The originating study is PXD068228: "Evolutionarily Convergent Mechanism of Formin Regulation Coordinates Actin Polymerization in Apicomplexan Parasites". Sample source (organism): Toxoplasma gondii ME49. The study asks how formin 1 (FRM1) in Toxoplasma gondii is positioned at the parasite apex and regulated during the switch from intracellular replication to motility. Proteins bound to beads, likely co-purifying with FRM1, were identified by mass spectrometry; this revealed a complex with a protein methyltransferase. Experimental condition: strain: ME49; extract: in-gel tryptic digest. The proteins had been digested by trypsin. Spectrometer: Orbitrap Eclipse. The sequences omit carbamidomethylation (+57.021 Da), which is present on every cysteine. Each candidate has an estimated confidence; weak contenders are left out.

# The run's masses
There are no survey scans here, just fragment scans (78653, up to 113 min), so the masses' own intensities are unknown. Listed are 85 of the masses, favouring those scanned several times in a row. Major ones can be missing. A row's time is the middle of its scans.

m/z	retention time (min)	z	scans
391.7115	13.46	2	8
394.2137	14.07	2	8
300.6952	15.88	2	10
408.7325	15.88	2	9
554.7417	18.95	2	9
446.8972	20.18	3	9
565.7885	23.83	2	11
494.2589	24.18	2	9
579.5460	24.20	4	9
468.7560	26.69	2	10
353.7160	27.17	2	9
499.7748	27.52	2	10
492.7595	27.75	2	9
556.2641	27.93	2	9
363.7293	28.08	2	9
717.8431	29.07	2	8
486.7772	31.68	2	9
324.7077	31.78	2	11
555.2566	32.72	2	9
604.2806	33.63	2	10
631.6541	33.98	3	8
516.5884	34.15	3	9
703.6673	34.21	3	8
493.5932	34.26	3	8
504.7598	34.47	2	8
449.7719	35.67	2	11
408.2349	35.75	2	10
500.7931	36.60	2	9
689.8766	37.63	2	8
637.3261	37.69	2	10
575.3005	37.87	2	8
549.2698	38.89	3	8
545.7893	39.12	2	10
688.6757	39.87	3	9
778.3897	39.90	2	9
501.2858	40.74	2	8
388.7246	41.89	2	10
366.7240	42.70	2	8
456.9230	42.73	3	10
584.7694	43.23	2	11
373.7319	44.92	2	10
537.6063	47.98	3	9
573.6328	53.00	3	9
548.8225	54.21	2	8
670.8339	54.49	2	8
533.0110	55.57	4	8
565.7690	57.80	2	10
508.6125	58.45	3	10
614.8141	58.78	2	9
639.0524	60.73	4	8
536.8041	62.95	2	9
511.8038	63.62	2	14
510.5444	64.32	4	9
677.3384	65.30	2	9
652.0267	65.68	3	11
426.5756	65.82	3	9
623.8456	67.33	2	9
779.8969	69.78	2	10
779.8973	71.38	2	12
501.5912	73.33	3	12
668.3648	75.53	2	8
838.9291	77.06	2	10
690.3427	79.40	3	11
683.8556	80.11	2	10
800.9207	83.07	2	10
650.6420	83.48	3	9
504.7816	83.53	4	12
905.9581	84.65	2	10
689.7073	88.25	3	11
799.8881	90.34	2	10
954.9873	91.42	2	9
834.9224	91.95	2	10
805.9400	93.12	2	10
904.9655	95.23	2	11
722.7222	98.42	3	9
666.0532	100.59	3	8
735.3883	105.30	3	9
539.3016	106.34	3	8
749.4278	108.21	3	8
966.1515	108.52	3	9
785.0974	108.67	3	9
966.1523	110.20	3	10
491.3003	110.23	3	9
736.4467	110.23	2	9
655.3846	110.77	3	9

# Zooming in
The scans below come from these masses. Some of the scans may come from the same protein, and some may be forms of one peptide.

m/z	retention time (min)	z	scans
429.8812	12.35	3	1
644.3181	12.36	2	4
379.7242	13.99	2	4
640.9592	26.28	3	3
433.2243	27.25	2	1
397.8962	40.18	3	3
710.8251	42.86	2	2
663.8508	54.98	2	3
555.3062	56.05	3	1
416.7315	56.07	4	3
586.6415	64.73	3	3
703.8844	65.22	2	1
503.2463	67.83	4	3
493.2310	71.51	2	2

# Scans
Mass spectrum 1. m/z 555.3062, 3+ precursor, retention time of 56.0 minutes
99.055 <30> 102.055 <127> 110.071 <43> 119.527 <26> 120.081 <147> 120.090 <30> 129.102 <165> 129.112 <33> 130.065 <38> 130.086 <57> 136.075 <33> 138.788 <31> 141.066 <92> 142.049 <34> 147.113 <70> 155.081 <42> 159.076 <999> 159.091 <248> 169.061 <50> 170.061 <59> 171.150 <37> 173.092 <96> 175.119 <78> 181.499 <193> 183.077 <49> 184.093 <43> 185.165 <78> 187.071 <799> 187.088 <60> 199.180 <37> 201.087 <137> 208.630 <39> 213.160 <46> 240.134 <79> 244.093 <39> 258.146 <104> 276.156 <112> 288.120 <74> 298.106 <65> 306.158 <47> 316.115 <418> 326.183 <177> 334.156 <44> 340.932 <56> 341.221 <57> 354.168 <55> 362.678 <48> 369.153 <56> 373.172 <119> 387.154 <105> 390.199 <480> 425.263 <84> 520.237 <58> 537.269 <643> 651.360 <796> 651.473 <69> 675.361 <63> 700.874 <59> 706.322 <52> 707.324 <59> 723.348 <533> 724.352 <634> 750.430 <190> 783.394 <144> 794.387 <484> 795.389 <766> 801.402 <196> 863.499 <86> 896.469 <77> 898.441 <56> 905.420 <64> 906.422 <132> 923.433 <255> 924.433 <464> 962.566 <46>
Top hit: EKSDLEVIVPEHLR 0.99
From: Cleft lip and palate transmembrane protein 1 (Clptm1) protein (TGME49_299110, A0A125YNT7)
Fragment matches:
a1 102.055
imm(H) 110.071
b3++ 173.092
y1 175.119
b2-H2O 240.134
b2 258.146
y5++ 326.183
y3 425.263
y4-NH3 537.269
y5 651.360
y6 750.430
b7-H2O 783.394
b7 801.402
y7 863.499
b8-H2O 896.469
y8 962.566

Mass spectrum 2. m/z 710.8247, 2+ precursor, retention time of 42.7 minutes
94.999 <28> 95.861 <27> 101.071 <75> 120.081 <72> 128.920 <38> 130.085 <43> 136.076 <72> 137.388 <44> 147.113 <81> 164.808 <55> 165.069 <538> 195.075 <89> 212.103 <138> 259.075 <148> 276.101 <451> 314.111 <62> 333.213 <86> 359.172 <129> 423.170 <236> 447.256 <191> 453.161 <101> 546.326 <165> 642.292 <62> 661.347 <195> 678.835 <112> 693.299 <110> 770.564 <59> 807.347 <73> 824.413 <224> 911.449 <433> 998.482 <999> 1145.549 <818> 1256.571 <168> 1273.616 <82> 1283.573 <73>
Top hit: M(+15.99)QFSSYDVNSVK 0.99
From: Cleft lip and palate transmembrane protein 1 (Clptm1) protein (TGME49_299110, A0A125YNT7)
Fragment matches:
imm(Q) 101.071
imm(F) 120.081
y1-NH3 130.085
imm(Y) 136.076
y1 147.113
b2-CH4SO 212.103
b2-NH3 259.075
b2 276.101
y3 333.213
b3-CH4SO 359.172
b3 423.170
y4 447.256
SSYD internal 453.161
y5 546.326
y6 661.347
y7 824.413
y8 911.449
y9 998.482
y10 1145.549
y11-NH3 1256.571
y11 1273.616

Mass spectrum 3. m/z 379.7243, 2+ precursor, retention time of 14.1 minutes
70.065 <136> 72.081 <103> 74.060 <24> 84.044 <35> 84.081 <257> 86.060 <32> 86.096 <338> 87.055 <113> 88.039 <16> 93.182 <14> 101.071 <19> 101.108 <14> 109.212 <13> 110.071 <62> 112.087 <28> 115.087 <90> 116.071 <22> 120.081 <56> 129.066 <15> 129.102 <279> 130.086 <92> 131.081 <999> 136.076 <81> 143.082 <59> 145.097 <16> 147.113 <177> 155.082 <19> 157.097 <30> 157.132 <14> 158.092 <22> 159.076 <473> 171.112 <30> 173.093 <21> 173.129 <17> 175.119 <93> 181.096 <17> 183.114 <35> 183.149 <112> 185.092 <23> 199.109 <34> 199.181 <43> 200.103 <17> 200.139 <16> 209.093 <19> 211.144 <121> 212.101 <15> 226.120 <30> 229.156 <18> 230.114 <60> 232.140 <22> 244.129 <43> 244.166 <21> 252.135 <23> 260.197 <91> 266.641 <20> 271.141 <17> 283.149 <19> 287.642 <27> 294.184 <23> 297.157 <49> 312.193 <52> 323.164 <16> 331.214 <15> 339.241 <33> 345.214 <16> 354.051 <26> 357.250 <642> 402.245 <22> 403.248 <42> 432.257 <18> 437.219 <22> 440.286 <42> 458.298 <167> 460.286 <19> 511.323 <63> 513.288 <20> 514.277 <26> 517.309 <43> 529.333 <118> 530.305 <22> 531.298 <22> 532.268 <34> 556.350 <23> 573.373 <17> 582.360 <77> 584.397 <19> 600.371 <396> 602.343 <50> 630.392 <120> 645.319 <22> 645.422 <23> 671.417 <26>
Top hit: SAAATPLK 0.99
From: Cleft lip and palate transmembrane protein 1 (Clptm1) protein (TGME49_299110, A0A125YNT7)
Fragment matches:
imm(P) 70.065
imm(T) 74.060
imm(K-NH3) 84.081
imm(L/I) 86.096
imm(K) 101.108
AA-CO internal 115.087
y1-H2O 129.102
y1-NH3 130.086
a2 131.081
AA internal 143.082
AT-CO internal 145.097
y1 147.113
AT-H2O internal 155.082
b2 159.076
TP-CO internal 171.112
AT internal 173.093
TP-H2O internal 181.096
PL-CO internal 183.149
TP internal 199.109
PL internal 211.144
b3-H2O 212.101
AAT-H2O internal 226.120
b3 230.114
AAT internal 244.129
y2 260.197
TPL-H2O internal 294.184
TPL internal 312.193
y3-H2O 339.241
y3 357.250
y4-H2O 440.286
y4 458.298
y5-H2O 511.323
y5 529.333
y6-H2O 582.360
y6 600.371

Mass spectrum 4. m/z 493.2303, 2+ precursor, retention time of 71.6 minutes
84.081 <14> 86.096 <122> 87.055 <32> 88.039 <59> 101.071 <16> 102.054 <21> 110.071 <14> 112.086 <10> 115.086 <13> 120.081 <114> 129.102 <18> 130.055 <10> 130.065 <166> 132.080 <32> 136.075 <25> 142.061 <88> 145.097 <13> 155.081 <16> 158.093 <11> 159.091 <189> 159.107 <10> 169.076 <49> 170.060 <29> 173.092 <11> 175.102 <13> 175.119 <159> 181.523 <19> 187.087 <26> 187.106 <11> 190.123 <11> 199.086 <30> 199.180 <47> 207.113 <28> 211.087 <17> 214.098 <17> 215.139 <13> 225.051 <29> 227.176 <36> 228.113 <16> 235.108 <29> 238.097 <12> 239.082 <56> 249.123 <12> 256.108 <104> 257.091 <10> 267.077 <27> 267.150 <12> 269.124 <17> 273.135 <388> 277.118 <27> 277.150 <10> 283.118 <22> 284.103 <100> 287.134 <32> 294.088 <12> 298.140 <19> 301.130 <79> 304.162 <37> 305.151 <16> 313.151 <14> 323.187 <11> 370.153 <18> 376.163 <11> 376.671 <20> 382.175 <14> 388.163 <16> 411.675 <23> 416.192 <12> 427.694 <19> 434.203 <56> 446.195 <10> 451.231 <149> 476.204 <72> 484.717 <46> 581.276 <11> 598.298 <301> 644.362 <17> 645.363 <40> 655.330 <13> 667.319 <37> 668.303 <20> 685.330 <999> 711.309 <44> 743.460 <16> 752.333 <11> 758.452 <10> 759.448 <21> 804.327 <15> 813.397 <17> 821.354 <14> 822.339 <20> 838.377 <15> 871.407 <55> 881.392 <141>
Top hit: NWSFFER 0.99
From: Cleft lip and palate transmembrane protein 1 (Clptm1) protein (TGME49_299110, A0A125YNT7)
Fragment matches:
a1 87.055
imm(E) 102.054
imm(R-NH3) 112.086
imm(F) 120.081
y1-NH3 158.093
imm(W) 159.091
y1 175.119
SF-CO internal 207.113
SF internal 235.108
FE-CO internal 249.123
a2 273.135
FE internal 277.118
b2-H2O 283.118
b2-NH3 284.103
y2-NH3 287.134
b2 301.130
y2 304.162
b3-H2O 370.153
SFF internal 382.175
b3 388.163
y6-NH3++ 427.694
y3-NH3 434.203
y3 451.231
precursor-NH3++ 484.717
y4-NH3 581.276
y4 598.298
y5-H2O 667.319
y5-NH3 668.303
y5 685.330
y6 871.407

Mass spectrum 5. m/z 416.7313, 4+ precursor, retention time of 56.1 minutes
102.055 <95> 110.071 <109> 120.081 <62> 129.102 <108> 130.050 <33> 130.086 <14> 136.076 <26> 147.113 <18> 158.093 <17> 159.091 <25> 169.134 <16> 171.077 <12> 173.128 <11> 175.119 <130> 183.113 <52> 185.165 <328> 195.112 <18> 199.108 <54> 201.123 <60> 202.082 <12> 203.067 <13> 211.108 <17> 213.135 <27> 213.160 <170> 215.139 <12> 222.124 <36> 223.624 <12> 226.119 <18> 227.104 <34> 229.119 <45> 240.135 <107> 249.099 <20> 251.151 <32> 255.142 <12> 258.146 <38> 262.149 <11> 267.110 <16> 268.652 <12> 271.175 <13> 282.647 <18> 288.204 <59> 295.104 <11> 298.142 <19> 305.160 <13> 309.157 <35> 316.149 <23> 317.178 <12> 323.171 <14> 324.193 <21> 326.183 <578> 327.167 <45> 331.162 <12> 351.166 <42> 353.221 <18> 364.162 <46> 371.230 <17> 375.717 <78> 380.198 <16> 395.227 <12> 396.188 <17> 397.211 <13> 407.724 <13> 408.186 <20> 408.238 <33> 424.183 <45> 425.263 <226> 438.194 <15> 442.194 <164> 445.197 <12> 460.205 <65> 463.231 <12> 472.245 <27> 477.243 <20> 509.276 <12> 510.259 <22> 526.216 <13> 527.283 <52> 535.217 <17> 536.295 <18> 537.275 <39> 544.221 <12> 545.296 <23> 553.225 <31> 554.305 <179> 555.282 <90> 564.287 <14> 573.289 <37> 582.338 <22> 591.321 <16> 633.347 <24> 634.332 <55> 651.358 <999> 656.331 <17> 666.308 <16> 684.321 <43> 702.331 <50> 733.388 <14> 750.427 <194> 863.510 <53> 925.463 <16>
Same neutral mass as scan 1, in a different charge state and at about the same time. The peaks in common include scan 1's b2, y1, y3, y5, y5++, y6 and y7.
Top hit: EKSDLEVIVPEHLR 0.99
From: Cleft lip and palate transmembrane protein 1 (Clptm1) protein (TGME49_299110, A0A125YNT7)
Fragment matches:
a1 102.055
imm(H) 110.071
y1-NH3 158.093
y1 175.119
VI-CO internal 185.165
PE-CO internal 199.108
DL-CO internal 201.123
SD internal 203.067
y3++ 213.135
VI internal 213.160
PE internal 227.104
DL internal 229.119
b2-H2O 240.135
EH-H2O internal 249.099
HL internal 251.151
b2 258.146
EH internal 267.110
y4-H2O++ 268.652
y2-NH3 271.175
y2 288.204
SDL-H2O internal 298.142
SDL internal 316.149
y5++ 326.183
b3-H2O 327.167
KSD internal 331.162
PEH internal 364.162
y6++ 375.717
y3-NH3 408.238
y3 425.263
b4-H2O 442.194
SDLE internal 445.197
b4 460.205
VPEH internal 463.231
PEHL internal 477.243
y4-H2O 536.295
y4-NH3 537.275
a5 545.296
y4 554.305
b5-H2O 555.282
b5 573.289
y5-H2O 633.347
y5-NH3 634.332
y5 651.358
b6-H2O 684.321
b6 702.331
y6 750.427
y7 863.510

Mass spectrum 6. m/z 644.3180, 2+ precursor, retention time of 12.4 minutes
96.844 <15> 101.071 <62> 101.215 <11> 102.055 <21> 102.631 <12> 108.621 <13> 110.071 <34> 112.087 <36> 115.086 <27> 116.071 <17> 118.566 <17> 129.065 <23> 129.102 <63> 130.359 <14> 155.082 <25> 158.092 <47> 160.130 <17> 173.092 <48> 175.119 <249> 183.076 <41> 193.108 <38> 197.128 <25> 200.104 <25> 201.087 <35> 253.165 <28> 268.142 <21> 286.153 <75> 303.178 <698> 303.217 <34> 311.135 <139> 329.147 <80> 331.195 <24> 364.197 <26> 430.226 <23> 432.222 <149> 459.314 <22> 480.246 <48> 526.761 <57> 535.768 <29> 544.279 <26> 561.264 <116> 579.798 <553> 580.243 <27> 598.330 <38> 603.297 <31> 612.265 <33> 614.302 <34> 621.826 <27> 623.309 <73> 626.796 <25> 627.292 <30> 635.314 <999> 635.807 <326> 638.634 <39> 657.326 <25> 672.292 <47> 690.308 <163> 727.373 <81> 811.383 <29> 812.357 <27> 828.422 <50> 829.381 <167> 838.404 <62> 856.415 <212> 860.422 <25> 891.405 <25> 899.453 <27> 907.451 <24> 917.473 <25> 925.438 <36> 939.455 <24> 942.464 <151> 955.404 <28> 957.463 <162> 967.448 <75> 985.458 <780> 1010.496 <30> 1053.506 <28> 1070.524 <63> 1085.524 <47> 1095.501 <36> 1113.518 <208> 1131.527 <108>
Top hit: EAQLREEEQR 0.99
From: Cleft lip and palate transmembrane protein 1 (Clptm1) protein (TGME49_299110, A0A125YNT7)
Fragment matches:
imm(Q) 101.071
a1 102.055
imm(R-NH3) 112.087
y1-NH3 158.092
a2 173.092
y1 175.119
b2-H2O 183.076
AQ internal 200.104
b2 201.087
y2-NH3 286.153
y2 303.178
b3-H2O 311.135
b3 329.147
y3 432.222
y7++ 480.246
y8-NH3++ 535.768
y8++ 544.279
y4 561.264
y9++ 579.798
b5 598.330
precursor-H2O++ 635.314
precursor-NH3++ 635.807
y5-H2O 672.292
y5 690.308
b6 727.373
a7 828.422
y6-NH3 829.381
b7-H2O 838.404
b7 856.415
y7-NH3 942.464
a8 957.463
b8-H2O 967.448
b8 985.458
y8-NH3 1070.524
a9 1085.524
b9-H2O 1095.501
b9 1113.518

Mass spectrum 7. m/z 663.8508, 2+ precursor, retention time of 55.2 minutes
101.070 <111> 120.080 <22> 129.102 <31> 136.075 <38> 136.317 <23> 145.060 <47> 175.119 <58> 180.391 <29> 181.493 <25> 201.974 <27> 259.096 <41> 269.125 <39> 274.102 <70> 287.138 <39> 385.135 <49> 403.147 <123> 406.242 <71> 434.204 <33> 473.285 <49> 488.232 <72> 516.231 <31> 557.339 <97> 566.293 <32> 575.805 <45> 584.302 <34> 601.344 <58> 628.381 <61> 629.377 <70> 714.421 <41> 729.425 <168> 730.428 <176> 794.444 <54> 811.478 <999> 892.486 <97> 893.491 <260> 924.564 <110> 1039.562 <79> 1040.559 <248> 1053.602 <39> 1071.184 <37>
Top hit: SGEELPLQAVQR 0.90
From: Cleft lip and palate transmembrane protein 1 (Clptm1) protein (TGME49_299110, A0A125YNT7)
Fragment matches:
imm(Q) 101.070
b2 145.060
y1 175.119
b3 274.102
b4-H2O 385.135
b4 403.147
y7++ 406.242
y4 473.285
a5 488.232
b5 516.231
y5 601.344
y6 714.421
y7-NH3 794.444
y7 811.478
y8 924.564
y9 1053.602
Likely interfering peptide: ASQFYTAPTALR/2 at m/z 663.35, with b4 434.204, y5 557.339, y6 628.381, y7 729.425, y8 892.486, y9 1039.562

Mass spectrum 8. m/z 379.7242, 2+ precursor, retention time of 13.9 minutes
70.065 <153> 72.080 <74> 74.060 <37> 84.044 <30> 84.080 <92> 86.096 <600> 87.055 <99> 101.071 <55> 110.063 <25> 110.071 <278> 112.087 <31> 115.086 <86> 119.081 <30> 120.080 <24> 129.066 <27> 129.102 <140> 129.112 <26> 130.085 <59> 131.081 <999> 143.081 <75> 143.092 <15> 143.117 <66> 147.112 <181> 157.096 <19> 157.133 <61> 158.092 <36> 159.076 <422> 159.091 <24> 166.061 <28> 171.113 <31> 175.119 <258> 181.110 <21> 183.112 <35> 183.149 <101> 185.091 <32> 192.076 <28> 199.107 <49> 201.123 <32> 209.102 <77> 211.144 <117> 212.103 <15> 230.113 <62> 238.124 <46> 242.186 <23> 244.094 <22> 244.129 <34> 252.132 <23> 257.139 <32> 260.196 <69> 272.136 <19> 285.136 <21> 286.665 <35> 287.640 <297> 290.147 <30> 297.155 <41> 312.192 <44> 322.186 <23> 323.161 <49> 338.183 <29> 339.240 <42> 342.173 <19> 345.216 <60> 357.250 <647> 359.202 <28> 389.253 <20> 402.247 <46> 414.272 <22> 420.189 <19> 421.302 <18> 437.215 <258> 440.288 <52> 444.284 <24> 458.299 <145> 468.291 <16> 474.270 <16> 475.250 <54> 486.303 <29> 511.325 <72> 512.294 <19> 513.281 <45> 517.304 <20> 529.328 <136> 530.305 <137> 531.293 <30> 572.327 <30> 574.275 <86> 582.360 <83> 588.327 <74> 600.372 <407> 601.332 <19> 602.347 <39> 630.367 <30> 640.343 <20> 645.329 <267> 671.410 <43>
The same precursor as scan 3 and at about the same time. The peaks in common include scan 3's b2, b3, y1, y2, y3, y4, y5 and y6.
Top hit: SAAATPLK 0.99
From: Cleft lip and palate transmembrane protein 1 (Clptm1) protein (TGME49_299110, A0A125YNT7)
Fragment matches:
imm(P) 70.065
imm(T) 74.060
imm(K-NH3) 84.080
imm(L/I) 86.096
AA-CO internal 115.086
y1-H2O 129.102
y1-NH3 130.085
a2 131.081
AA internal 143.081
y1 147.112
b2 159.076
TP-CO internal 171.113
PL-CO internal 183.149
TP internal 199.107
PL internal 211.144
b3-H2O 212.103
b3 230.113
y2-H2O 242.186
AAT internal 244.129
y2 260.196
TPL internal 312.192
y3-H2O 339.240
y3 357.250
y4-H2O 440.288
y4 458.299
y5-H2O 511.325
y5 529.328
y6-H2O 582.360
y6 600.372
y7 671.410

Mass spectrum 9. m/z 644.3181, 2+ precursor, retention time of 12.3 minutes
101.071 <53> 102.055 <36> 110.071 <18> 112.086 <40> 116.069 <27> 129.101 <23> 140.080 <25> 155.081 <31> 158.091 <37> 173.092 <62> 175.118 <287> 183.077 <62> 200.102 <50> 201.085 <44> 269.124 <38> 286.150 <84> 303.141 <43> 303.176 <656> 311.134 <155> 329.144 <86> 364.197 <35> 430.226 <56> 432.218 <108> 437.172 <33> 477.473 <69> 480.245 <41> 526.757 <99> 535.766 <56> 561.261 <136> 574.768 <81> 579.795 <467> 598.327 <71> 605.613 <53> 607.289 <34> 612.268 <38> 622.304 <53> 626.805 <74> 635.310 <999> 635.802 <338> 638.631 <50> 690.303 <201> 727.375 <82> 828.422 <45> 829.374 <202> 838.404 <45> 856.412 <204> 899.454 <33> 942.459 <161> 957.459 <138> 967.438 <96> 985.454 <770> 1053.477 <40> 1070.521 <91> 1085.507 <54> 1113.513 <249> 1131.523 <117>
The same precursor as scan 6 and at about the same time. Shared peaks include that scan's b9, y1, y2, y3, y4, y5, y7++ and y9++.
Top hit: EAQLREEEQR 0.99
From: Cleft lip and palate transmembrane protein 1 (Clptm1) protein (TGME49_299110, A0A125YNT7)
Fragment matches:
imm(Q) 101.071
a1 102.055
imm(R-NH3) 112.086
y1-NH3 158.091
a2 173.092
y1 175.118
b2-H2O 183.077
AQ internal 200.102
b2 201.085
y2-NH3 286.150
y2 303.176
b3-H2O 311.134
b3 329.144
y3 432.218
y7++ 480.245
y8-NH3++ 535.766
y4 561.261
y9++ 579.795
b5 598.327
precursor-H2O++ 635.310
precursor-NH3++ 635.802
y5 690.303
b6 727.375
a7 828.422
y6-NH3 829.374
b7-H2O 838.404
b7 856.412
y7-NH3 942.459
a8 957.459
b8-H2O 967.438
b8 985.454
y8-NH3 1070.521
b9 1113.513

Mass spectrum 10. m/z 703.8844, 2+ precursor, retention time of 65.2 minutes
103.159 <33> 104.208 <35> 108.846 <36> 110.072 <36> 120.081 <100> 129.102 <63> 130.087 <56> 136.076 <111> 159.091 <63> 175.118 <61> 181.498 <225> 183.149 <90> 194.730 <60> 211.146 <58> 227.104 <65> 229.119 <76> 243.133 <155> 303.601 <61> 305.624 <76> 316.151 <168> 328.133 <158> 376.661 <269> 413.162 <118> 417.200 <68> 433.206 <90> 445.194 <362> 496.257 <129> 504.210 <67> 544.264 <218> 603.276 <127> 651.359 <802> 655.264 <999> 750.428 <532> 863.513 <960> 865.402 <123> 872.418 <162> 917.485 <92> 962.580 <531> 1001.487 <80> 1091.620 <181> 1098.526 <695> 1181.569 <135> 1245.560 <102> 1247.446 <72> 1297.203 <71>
Against scan 5, the neutral mass is about 257.14 Da lighter. Shared peaks include scan 5's y1, y5, y6 and y7. Moved by the same mass: that scan's b5 to 316.151 (b3 here), b6 to 445.194 (b4 here).
Top hit: SDLEVIVPEHLR 0.99
From: Cleft lip and palate transmembrane protein 1 (Clptm1) protein (TGME49_299110, A0A125YNT7)
Fragment matches:
imm(H) 110.072
y1 175.118
PE internal 227.104
DL internal 229.119
LE internal 243.133
b3 316.151
a4 417.200
b4 445.194
b5 544.264
y5 651.359
y6 750.428
y7 863.513
y8 962.580
y9 1091.620
Likely interfering peptide: M(+15.99)HQQNPLM(+15.99)PEYNVWYK/3 at m/z 703.99, with b3 413.162, y3 496.257, b5 655.264, b7 865.402, y8 1098.526, y9 1245.560

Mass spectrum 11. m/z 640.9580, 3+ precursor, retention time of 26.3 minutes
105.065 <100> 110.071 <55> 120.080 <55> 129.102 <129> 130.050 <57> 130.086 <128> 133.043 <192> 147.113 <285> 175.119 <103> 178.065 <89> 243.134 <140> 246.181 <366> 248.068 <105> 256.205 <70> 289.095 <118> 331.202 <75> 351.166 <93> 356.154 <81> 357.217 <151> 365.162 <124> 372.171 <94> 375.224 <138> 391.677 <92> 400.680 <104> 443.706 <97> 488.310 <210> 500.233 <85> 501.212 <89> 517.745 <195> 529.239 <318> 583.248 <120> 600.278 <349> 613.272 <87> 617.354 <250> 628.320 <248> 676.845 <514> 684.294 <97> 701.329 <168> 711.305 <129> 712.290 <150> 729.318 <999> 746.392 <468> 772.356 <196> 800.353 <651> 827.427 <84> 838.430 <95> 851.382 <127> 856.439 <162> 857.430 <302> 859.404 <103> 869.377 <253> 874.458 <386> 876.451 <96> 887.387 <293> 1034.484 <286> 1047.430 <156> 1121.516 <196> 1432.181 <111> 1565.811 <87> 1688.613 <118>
Top hit: QREDAEASCQEELEVK 0.99
From: Cleft lip and palate transmembrane protein 1 (Clptm1) protein (TGME49_299110, A0A125YNT7)
Fragment matches:
y1-H2O 129.102
y1-NH3 130.086
imm(C(cam)) 133.043
y1 147.113
EL internal 243.134
y2 246.181
SC internal 248.068
CQ internal 289.095
b6-H2O++ 356.154
y3-H2O 357.217
b6++ 365.162
y3 375.224
b7-H2O++ 391.677
b7++ 400.680
y4 488.310
QEEL internal 500.233
y8++ 517.745
b4 529.239
b5-NH3 583.248
b5 600.278
y5 617.354
b6-H2O 711.305
b6-NH3 712.290
b6 729.318
y6 746.392
a7 772.356
b7 800.353
y7-H2O 856.439
y7-NH3 857.430
b8-H2O 869.377
y7 874.458
b8 887.387
y8 1034.484
b9 1047.430
y9 1121.516

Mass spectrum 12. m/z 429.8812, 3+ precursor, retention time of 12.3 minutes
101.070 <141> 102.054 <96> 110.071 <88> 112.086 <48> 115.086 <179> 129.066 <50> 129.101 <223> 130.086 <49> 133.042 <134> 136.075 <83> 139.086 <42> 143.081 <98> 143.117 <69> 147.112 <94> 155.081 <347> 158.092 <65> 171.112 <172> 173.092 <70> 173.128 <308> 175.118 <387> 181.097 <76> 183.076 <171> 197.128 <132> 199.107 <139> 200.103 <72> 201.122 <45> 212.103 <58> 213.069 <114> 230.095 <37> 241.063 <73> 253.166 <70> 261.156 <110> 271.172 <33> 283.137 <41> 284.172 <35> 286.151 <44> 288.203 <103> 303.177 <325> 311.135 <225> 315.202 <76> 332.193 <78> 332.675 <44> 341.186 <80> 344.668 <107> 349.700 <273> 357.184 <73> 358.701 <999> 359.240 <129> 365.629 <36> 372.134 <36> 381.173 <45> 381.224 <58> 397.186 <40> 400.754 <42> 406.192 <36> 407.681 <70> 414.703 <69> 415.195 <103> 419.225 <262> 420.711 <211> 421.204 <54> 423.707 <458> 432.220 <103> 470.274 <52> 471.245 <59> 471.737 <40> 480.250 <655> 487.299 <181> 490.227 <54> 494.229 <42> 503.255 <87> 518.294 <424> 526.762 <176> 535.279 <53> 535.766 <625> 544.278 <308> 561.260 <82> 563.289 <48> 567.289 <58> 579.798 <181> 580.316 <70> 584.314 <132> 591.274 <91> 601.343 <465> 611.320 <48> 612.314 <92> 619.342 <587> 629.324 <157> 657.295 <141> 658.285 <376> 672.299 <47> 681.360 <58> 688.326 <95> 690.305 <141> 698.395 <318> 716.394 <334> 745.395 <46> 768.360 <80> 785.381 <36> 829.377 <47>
Same neutral mass as scan 9, in a different charge state and at about the same time. Recurring here: that scan's y1, y2, y3, y4, y5, y7++ and y9++.
Top hit: EAQLREEEQR 0.99
From: Cleft lip and palate transmembrane protein 1 (Clptm1) protein (TGME49_299110, A0A125YNT7)
Fragment matches:
imm(Q) 101.070
a1 102.054
imm(R-NH3) 112.086
y1-NH3 158.092
a2 173.092
y1 175.118
b2-H2O 183.076
y2-NH3 286.151
y2 303.177
b3-H2O 311.135
y6-H2O++ 414.703
y3-NH3 415.195
y6++ 423.707
y3 432.220
y7-H2O++ 471.245
y7-NH3++ 471.737
y7++ 480.250
y8-NH3++ 535.766
y8++ 544.278
y4 561.260
y9++ 579.798
b5-H2O 580.316
y5-H2O 672.299
y5 690.305
y6-NH3 829.377
Likely interfering peptide: AAPTVSAGGK/2 at m/z 429.74, with b2 143.081, y1 147.112, y3 261.156, y4 332.193, y5 419.225, y6 518.294, y7 619.342, y8 716.394

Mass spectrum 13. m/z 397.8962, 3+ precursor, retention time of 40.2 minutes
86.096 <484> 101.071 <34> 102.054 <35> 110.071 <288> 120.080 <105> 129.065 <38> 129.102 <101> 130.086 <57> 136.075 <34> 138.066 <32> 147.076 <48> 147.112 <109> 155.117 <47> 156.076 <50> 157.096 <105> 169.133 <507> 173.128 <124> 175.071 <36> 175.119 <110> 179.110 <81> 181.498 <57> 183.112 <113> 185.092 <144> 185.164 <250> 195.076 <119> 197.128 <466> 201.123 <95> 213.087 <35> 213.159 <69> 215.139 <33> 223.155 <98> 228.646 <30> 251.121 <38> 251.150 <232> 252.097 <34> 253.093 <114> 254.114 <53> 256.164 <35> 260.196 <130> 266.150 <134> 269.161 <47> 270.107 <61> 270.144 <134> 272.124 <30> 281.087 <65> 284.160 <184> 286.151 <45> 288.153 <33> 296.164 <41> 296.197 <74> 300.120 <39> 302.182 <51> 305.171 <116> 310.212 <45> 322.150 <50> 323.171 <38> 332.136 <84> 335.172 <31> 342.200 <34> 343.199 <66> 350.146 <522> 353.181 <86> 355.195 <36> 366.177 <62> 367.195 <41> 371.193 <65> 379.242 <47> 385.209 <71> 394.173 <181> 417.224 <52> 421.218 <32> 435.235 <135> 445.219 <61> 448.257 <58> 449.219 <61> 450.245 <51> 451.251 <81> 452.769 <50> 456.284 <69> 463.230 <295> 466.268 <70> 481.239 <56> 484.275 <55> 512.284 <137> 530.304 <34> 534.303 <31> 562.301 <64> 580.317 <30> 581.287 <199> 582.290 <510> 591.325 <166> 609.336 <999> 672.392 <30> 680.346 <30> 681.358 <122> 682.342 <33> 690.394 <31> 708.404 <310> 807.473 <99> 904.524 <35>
Top hit: LSSPVVPDHLK 0.99
From: Cleft lip and palate transmembrane protein 1 (Clptm1) protein (TGME49_299110, A0A125YNT7)
Fragment matches:
imm(L/I) 86.096
imm(H) 110.071
y1-H2O 129.102
y1-NH3 130.086
y1 147.112
a2 173.128
b2-H2O 183.112
b2 201.123
SSP-H2O internal 254.114
y2 260.196
SPV-H2O internal 266.150
b3-H2O 270.144
SSP internal 272.124
SPV internal 284.160
b3 288.153
y5-H2O++ 296.164
PVV internal 296.197
y8+++ 302.182
y5++ 305.171
PDH internal 350.146
DHL internal 366.177
b4-H2O 367.195
SSPV internal 371.193
y3-H2O 379.242
b4 385.209
y8++ 452.769
a5 456.284
PDHL internal 463.230
b5-H2O 466.268
b5 484.275
y4 512.284
y5-H2O 591.325
y5 609.336
y6-H2O 690.394
y6 708.404
y7 807.473
y8 904.524

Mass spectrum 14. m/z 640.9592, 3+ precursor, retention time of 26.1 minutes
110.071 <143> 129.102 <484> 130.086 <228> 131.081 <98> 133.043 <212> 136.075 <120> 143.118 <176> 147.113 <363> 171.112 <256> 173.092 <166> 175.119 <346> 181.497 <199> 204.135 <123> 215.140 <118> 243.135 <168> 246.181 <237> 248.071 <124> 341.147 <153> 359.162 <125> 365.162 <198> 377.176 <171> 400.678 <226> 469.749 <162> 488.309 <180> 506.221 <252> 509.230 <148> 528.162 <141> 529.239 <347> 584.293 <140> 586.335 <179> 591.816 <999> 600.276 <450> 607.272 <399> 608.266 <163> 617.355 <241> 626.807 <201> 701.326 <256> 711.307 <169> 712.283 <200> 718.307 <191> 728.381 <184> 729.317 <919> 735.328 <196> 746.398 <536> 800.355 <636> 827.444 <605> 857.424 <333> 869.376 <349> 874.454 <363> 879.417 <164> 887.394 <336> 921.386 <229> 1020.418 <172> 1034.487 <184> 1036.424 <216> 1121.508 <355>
The same precursor as scan 11 and at about the same time. Recurring here: scan 11's y1, y2, y4, y5, y6, y7, y8 and y9.
Top hit: QREDAEASCQEELEVK 0.99
From: Cleft lip and palate transmembrane protein 1 (Clptm1) protein (TGME49_299110, A0A125YNT7)
Fragment matches:
y1-H2O 129.102
y1-NH3 130.086
imm(C(cam)) 133.043
y1 147.113
EL-CO internal 215.140
EL internal 243.135
y2 246.181
SC internal 248.071
b6++ 365.162
b7++ 400.678
y4 488.309
y8-NH3++ 509.230
b4 529.239
b5 600.276
y5 617.355
a6 701.326
b6-H2O 711.307
b6-NH3 712.283
y6-H2O 728.381
b6 729.317
y6 746.398
b7 800.355
y7-NH3 857.424
b8-H2O 869.376
y7 874.454
b8 887.394
y8 1034.487
y9 1121.508

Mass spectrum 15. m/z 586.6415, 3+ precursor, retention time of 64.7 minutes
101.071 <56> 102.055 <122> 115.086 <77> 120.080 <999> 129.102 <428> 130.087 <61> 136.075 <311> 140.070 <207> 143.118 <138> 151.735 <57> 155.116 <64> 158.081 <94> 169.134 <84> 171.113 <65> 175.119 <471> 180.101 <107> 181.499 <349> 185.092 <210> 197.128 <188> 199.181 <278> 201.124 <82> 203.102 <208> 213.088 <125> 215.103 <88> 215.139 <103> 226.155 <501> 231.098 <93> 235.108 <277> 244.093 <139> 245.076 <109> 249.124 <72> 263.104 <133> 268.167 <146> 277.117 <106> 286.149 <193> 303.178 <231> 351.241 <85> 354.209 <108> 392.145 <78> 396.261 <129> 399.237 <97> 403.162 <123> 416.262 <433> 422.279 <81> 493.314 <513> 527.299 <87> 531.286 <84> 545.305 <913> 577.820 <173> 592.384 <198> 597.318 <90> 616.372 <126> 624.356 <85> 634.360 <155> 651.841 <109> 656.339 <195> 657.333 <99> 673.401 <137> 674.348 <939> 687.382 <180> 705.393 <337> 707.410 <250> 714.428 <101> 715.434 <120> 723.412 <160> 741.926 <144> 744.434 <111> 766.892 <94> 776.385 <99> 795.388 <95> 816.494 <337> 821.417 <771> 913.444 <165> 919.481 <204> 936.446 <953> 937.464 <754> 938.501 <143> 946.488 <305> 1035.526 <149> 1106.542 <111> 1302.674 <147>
Top hit: ETPKPVAVDFEELQR 0.99
From: Cleft lip and palate transmembrane protein 1 (Clptm1) protein (TGME49_299110, A0A125YNT7)
Fragment matches:
imm(Q) 101.071
a1 102.055
imm(F) 120.080
VA-CO internal 143.118
PV-CO internal 169.134
VA internal 171.113
y1 175.119
PV internal 197.128
a2 203.102
b2-H2O 213.088
VD internal 215.103
PK internal 226.155
b2 231.098
DF-CO internal 235.108
FE-CO internal 249.124
DF internal 263.104
PVA internal 268.167
FE internal 277.117
y2-NH3 286.149
y2 303.178
DFE internal 392.145
KPVA internal 396.261
y3-NH3 399.237
y3 416.262
PKPV internal 422.279
PKPVA internal 493.314
y4-H2O 527.299
y4 545.305
PKPVAV internal 592.384
b6-H2O 634.360
y11++ 651.841
y5-H2O 656.339
y5 674.348
b7-H2O 705.393
b7 723.412
y6 821.417
y7 936.446
y9 1106.542
y11 1302.674

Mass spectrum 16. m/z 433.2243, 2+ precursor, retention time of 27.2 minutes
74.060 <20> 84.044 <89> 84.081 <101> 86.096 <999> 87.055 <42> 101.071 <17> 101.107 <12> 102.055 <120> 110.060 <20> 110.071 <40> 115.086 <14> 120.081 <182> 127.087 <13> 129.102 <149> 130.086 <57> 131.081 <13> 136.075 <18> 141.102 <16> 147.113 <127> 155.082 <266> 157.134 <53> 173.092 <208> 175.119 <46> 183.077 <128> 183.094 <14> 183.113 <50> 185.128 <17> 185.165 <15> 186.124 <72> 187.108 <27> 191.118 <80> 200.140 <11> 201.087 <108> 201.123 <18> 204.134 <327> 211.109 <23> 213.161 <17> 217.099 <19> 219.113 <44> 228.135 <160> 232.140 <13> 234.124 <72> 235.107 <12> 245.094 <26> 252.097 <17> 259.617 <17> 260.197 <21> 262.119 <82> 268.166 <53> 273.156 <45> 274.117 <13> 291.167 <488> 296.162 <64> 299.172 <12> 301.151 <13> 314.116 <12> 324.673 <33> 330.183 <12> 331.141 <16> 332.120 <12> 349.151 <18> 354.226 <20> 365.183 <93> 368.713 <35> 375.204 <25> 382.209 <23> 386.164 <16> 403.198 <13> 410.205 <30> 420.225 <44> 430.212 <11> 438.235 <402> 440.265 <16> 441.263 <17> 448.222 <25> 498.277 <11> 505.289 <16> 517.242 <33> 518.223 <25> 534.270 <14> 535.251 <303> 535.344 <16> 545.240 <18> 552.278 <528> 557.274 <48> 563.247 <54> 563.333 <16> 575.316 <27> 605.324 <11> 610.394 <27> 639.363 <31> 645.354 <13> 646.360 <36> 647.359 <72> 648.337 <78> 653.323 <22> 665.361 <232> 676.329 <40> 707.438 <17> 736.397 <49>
Top hit: EALNFSGK 0.99
From: Cleft lip and palate transmembrane protein 1 (Clptm1) protein (TGME49_299110, A0A125YNT7)
Fragment matches:
imm(E-H2O) 84.044
imm(K-NH3) 84.081
imm(L/I) 86.096
imm(N) 87.055
imm(K) 101.107
a1 102.055
imm(F) 120.081
y1-H2O 129.102
y1-NH3 130.086
y1 147.113
AL-CO internal 157.134
a2 173.092
b2-H2O 183.077
AL internal 185.128
y2-H2O 186.124
y2-NH3 187.108
LN-CO internal 200.140
b2 201.087
y2 204.134
y4-NH3++ 211.109
FS-H2O internal 217.099
LN internal 228.135
NF-CO internal 234.124
FS internal 235.107
NF internal 262.119
y3-H2O 273.156
y3 291.167
b3-H2O 296.162
ALN internal 299.172
y6-NH3++ 324.673
NFS-H2O internal 331.141
NFS internal 349.151
LNF internal 375.204
b4-H2O 410.205
y4-H2O 420.225
y4 438.235
y5-H2O 534.270
y5-NH3 535.251
y5 552.278
b5-H2O 557.274
y6-NH3 648.337
y6 665.361
y7 736.397

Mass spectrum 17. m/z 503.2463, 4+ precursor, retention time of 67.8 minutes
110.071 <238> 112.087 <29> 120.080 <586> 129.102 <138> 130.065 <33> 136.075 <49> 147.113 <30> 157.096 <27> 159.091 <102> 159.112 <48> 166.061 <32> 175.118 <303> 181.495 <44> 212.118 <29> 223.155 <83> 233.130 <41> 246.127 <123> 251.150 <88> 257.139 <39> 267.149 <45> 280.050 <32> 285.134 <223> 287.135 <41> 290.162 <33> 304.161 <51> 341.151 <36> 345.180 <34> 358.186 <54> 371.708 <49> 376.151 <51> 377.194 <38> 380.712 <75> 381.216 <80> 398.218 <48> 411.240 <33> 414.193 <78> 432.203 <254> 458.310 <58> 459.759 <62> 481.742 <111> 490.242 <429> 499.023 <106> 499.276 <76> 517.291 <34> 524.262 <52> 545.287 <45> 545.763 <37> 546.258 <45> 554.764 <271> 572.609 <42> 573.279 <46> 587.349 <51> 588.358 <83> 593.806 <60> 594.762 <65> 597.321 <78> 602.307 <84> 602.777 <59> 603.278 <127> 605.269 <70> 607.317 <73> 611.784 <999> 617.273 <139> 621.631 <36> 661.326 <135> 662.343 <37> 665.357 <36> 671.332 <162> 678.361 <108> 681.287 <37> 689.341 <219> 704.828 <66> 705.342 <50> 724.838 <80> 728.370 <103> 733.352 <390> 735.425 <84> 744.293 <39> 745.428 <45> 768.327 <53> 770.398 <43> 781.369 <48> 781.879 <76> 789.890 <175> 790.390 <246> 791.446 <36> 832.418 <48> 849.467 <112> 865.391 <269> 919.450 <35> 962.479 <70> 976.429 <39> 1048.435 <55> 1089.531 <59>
Top hit: FFHLGSVNSRPYDWER 0.99
From: Cleft lip and palate transmembrane protein 1 (Clptm1) protein (TGME49_299110, A0A125YNT7)
Fragment matches:
imm(H) 110.071
imm(R-NH3) 112.087
imm(F) 120.080
imm(Y) 136.075
imm(W) 159.091
y1 175.118
HL-CO internal 223.155
HL internal 251.150
FH-CO internal 257.139
a2 267.149
FH internal 285.134
y2-NH3 287.135
y2 304.161
b6++ 345.180
NSR internal 358.186
y5-NH3++ 376.151
FHL internal 398.218
b3-H2O 414.193
b3 432.203
y3 490.242
a4 517.291
b4 545.287
y8-H2O++ 545.763
y8-NH3++ 546.258
y8++ 554.764
y14+++ 572.609
b5 602.307
y9-H2O++ 602.777
y9-NH3++ 603.278
y4 605.269
y9++ 611.784
y15+++ 621.631
y10++ 661.326
b6-H2O 671.332
b6 689.341
y11++ 704.828
y12-NH3++ 724.838
y12++ 733.352
y5 768.327
b7-H2O 770.398
y13-NH3++ 781.369
y13++ 789.890
y13++ isotope 790.390
y6 865.391

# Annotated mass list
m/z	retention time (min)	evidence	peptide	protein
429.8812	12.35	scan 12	EAQLREEEQR	Cleft lip and palate transmembrane protein 1 (Clptm1) protein (A0A125YNT7)
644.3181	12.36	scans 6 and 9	EAQLREEEQR	Cleft lip and palate transmembrane protein 1 (Clptm1) protein (A0A125YNT7)
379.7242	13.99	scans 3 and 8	SAAATPLK	Cleft lip and palate transmembrane protein 1 (Clptm1) protein (A0A125YNT7)
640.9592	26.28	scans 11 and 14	QREDAEASCQEELEVK	Cleft lip and palate transmembrane protein 1 (Clptm1) protein (A0A125YNT7)
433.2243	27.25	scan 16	EALNFSGK	Cleft lip and palate transmembrane protein 1 (Clptm1) protein (A0A125YNT7)
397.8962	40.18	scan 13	LSSPVVPDHLK	Cleft lip and palate transmembrane protein 1 (Clptm1) protein (A0A125YNT7)
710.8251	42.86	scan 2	M(+15.99)QFSSYDVNSVK	Cleft lip and palate transmembrane protein 1 (Clptm1) protein (A0A125YNT7)
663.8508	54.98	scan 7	SGEELPLQAVQR	Cleft lip and palate transmembrane protein 1 (Clptm1) protein (A0A125YNT7)
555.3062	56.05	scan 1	EKSDLEVIVPEHLR	Cleft lip and palate transmembrane protein 1 (Clptm1) protein (A0A125YNT7)
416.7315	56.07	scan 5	EKSDLEVIVPEHLR	Cleft lip and palate transmembrane protein 1 (Clptm1) protein (A0A125YNT7)
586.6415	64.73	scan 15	ETPKPVAVDFEELQR	Cleft lip and palate transmembrane protein 1 (Clptm1) protein (A0A125YNT7)
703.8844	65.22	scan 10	SDLEVIVPEHLR	Cleft lip and palate transmembrane protein 1 (Clptm1) protein (A0A125YNT7)
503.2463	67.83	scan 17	FFHLGSVNSRPYDWER	Cleft lip and palate transmembrane protein 1 (Clptm1) protein (A0A125YNT7)
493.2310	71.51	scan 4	NWSFFER	Cleft lip and palate transmembrane protein 1 (Clptm1) protein (A0A125YNT7)

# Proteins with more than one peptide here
- Scans 1, 2, 3, 4, 5, 6, 7, 8, 9, 10, 11, 12, 13, 14, 15, 16 and 17: 12 peptides of Cleft lip and palate transmembrane protein 1 (Clptm1) protein (TGME49_299110, A0A125YNT7). These scans cover residues 85-117, 120-141, 157-179, 286-293, 320-331, 464-478 and 601-616 of its 619 residues.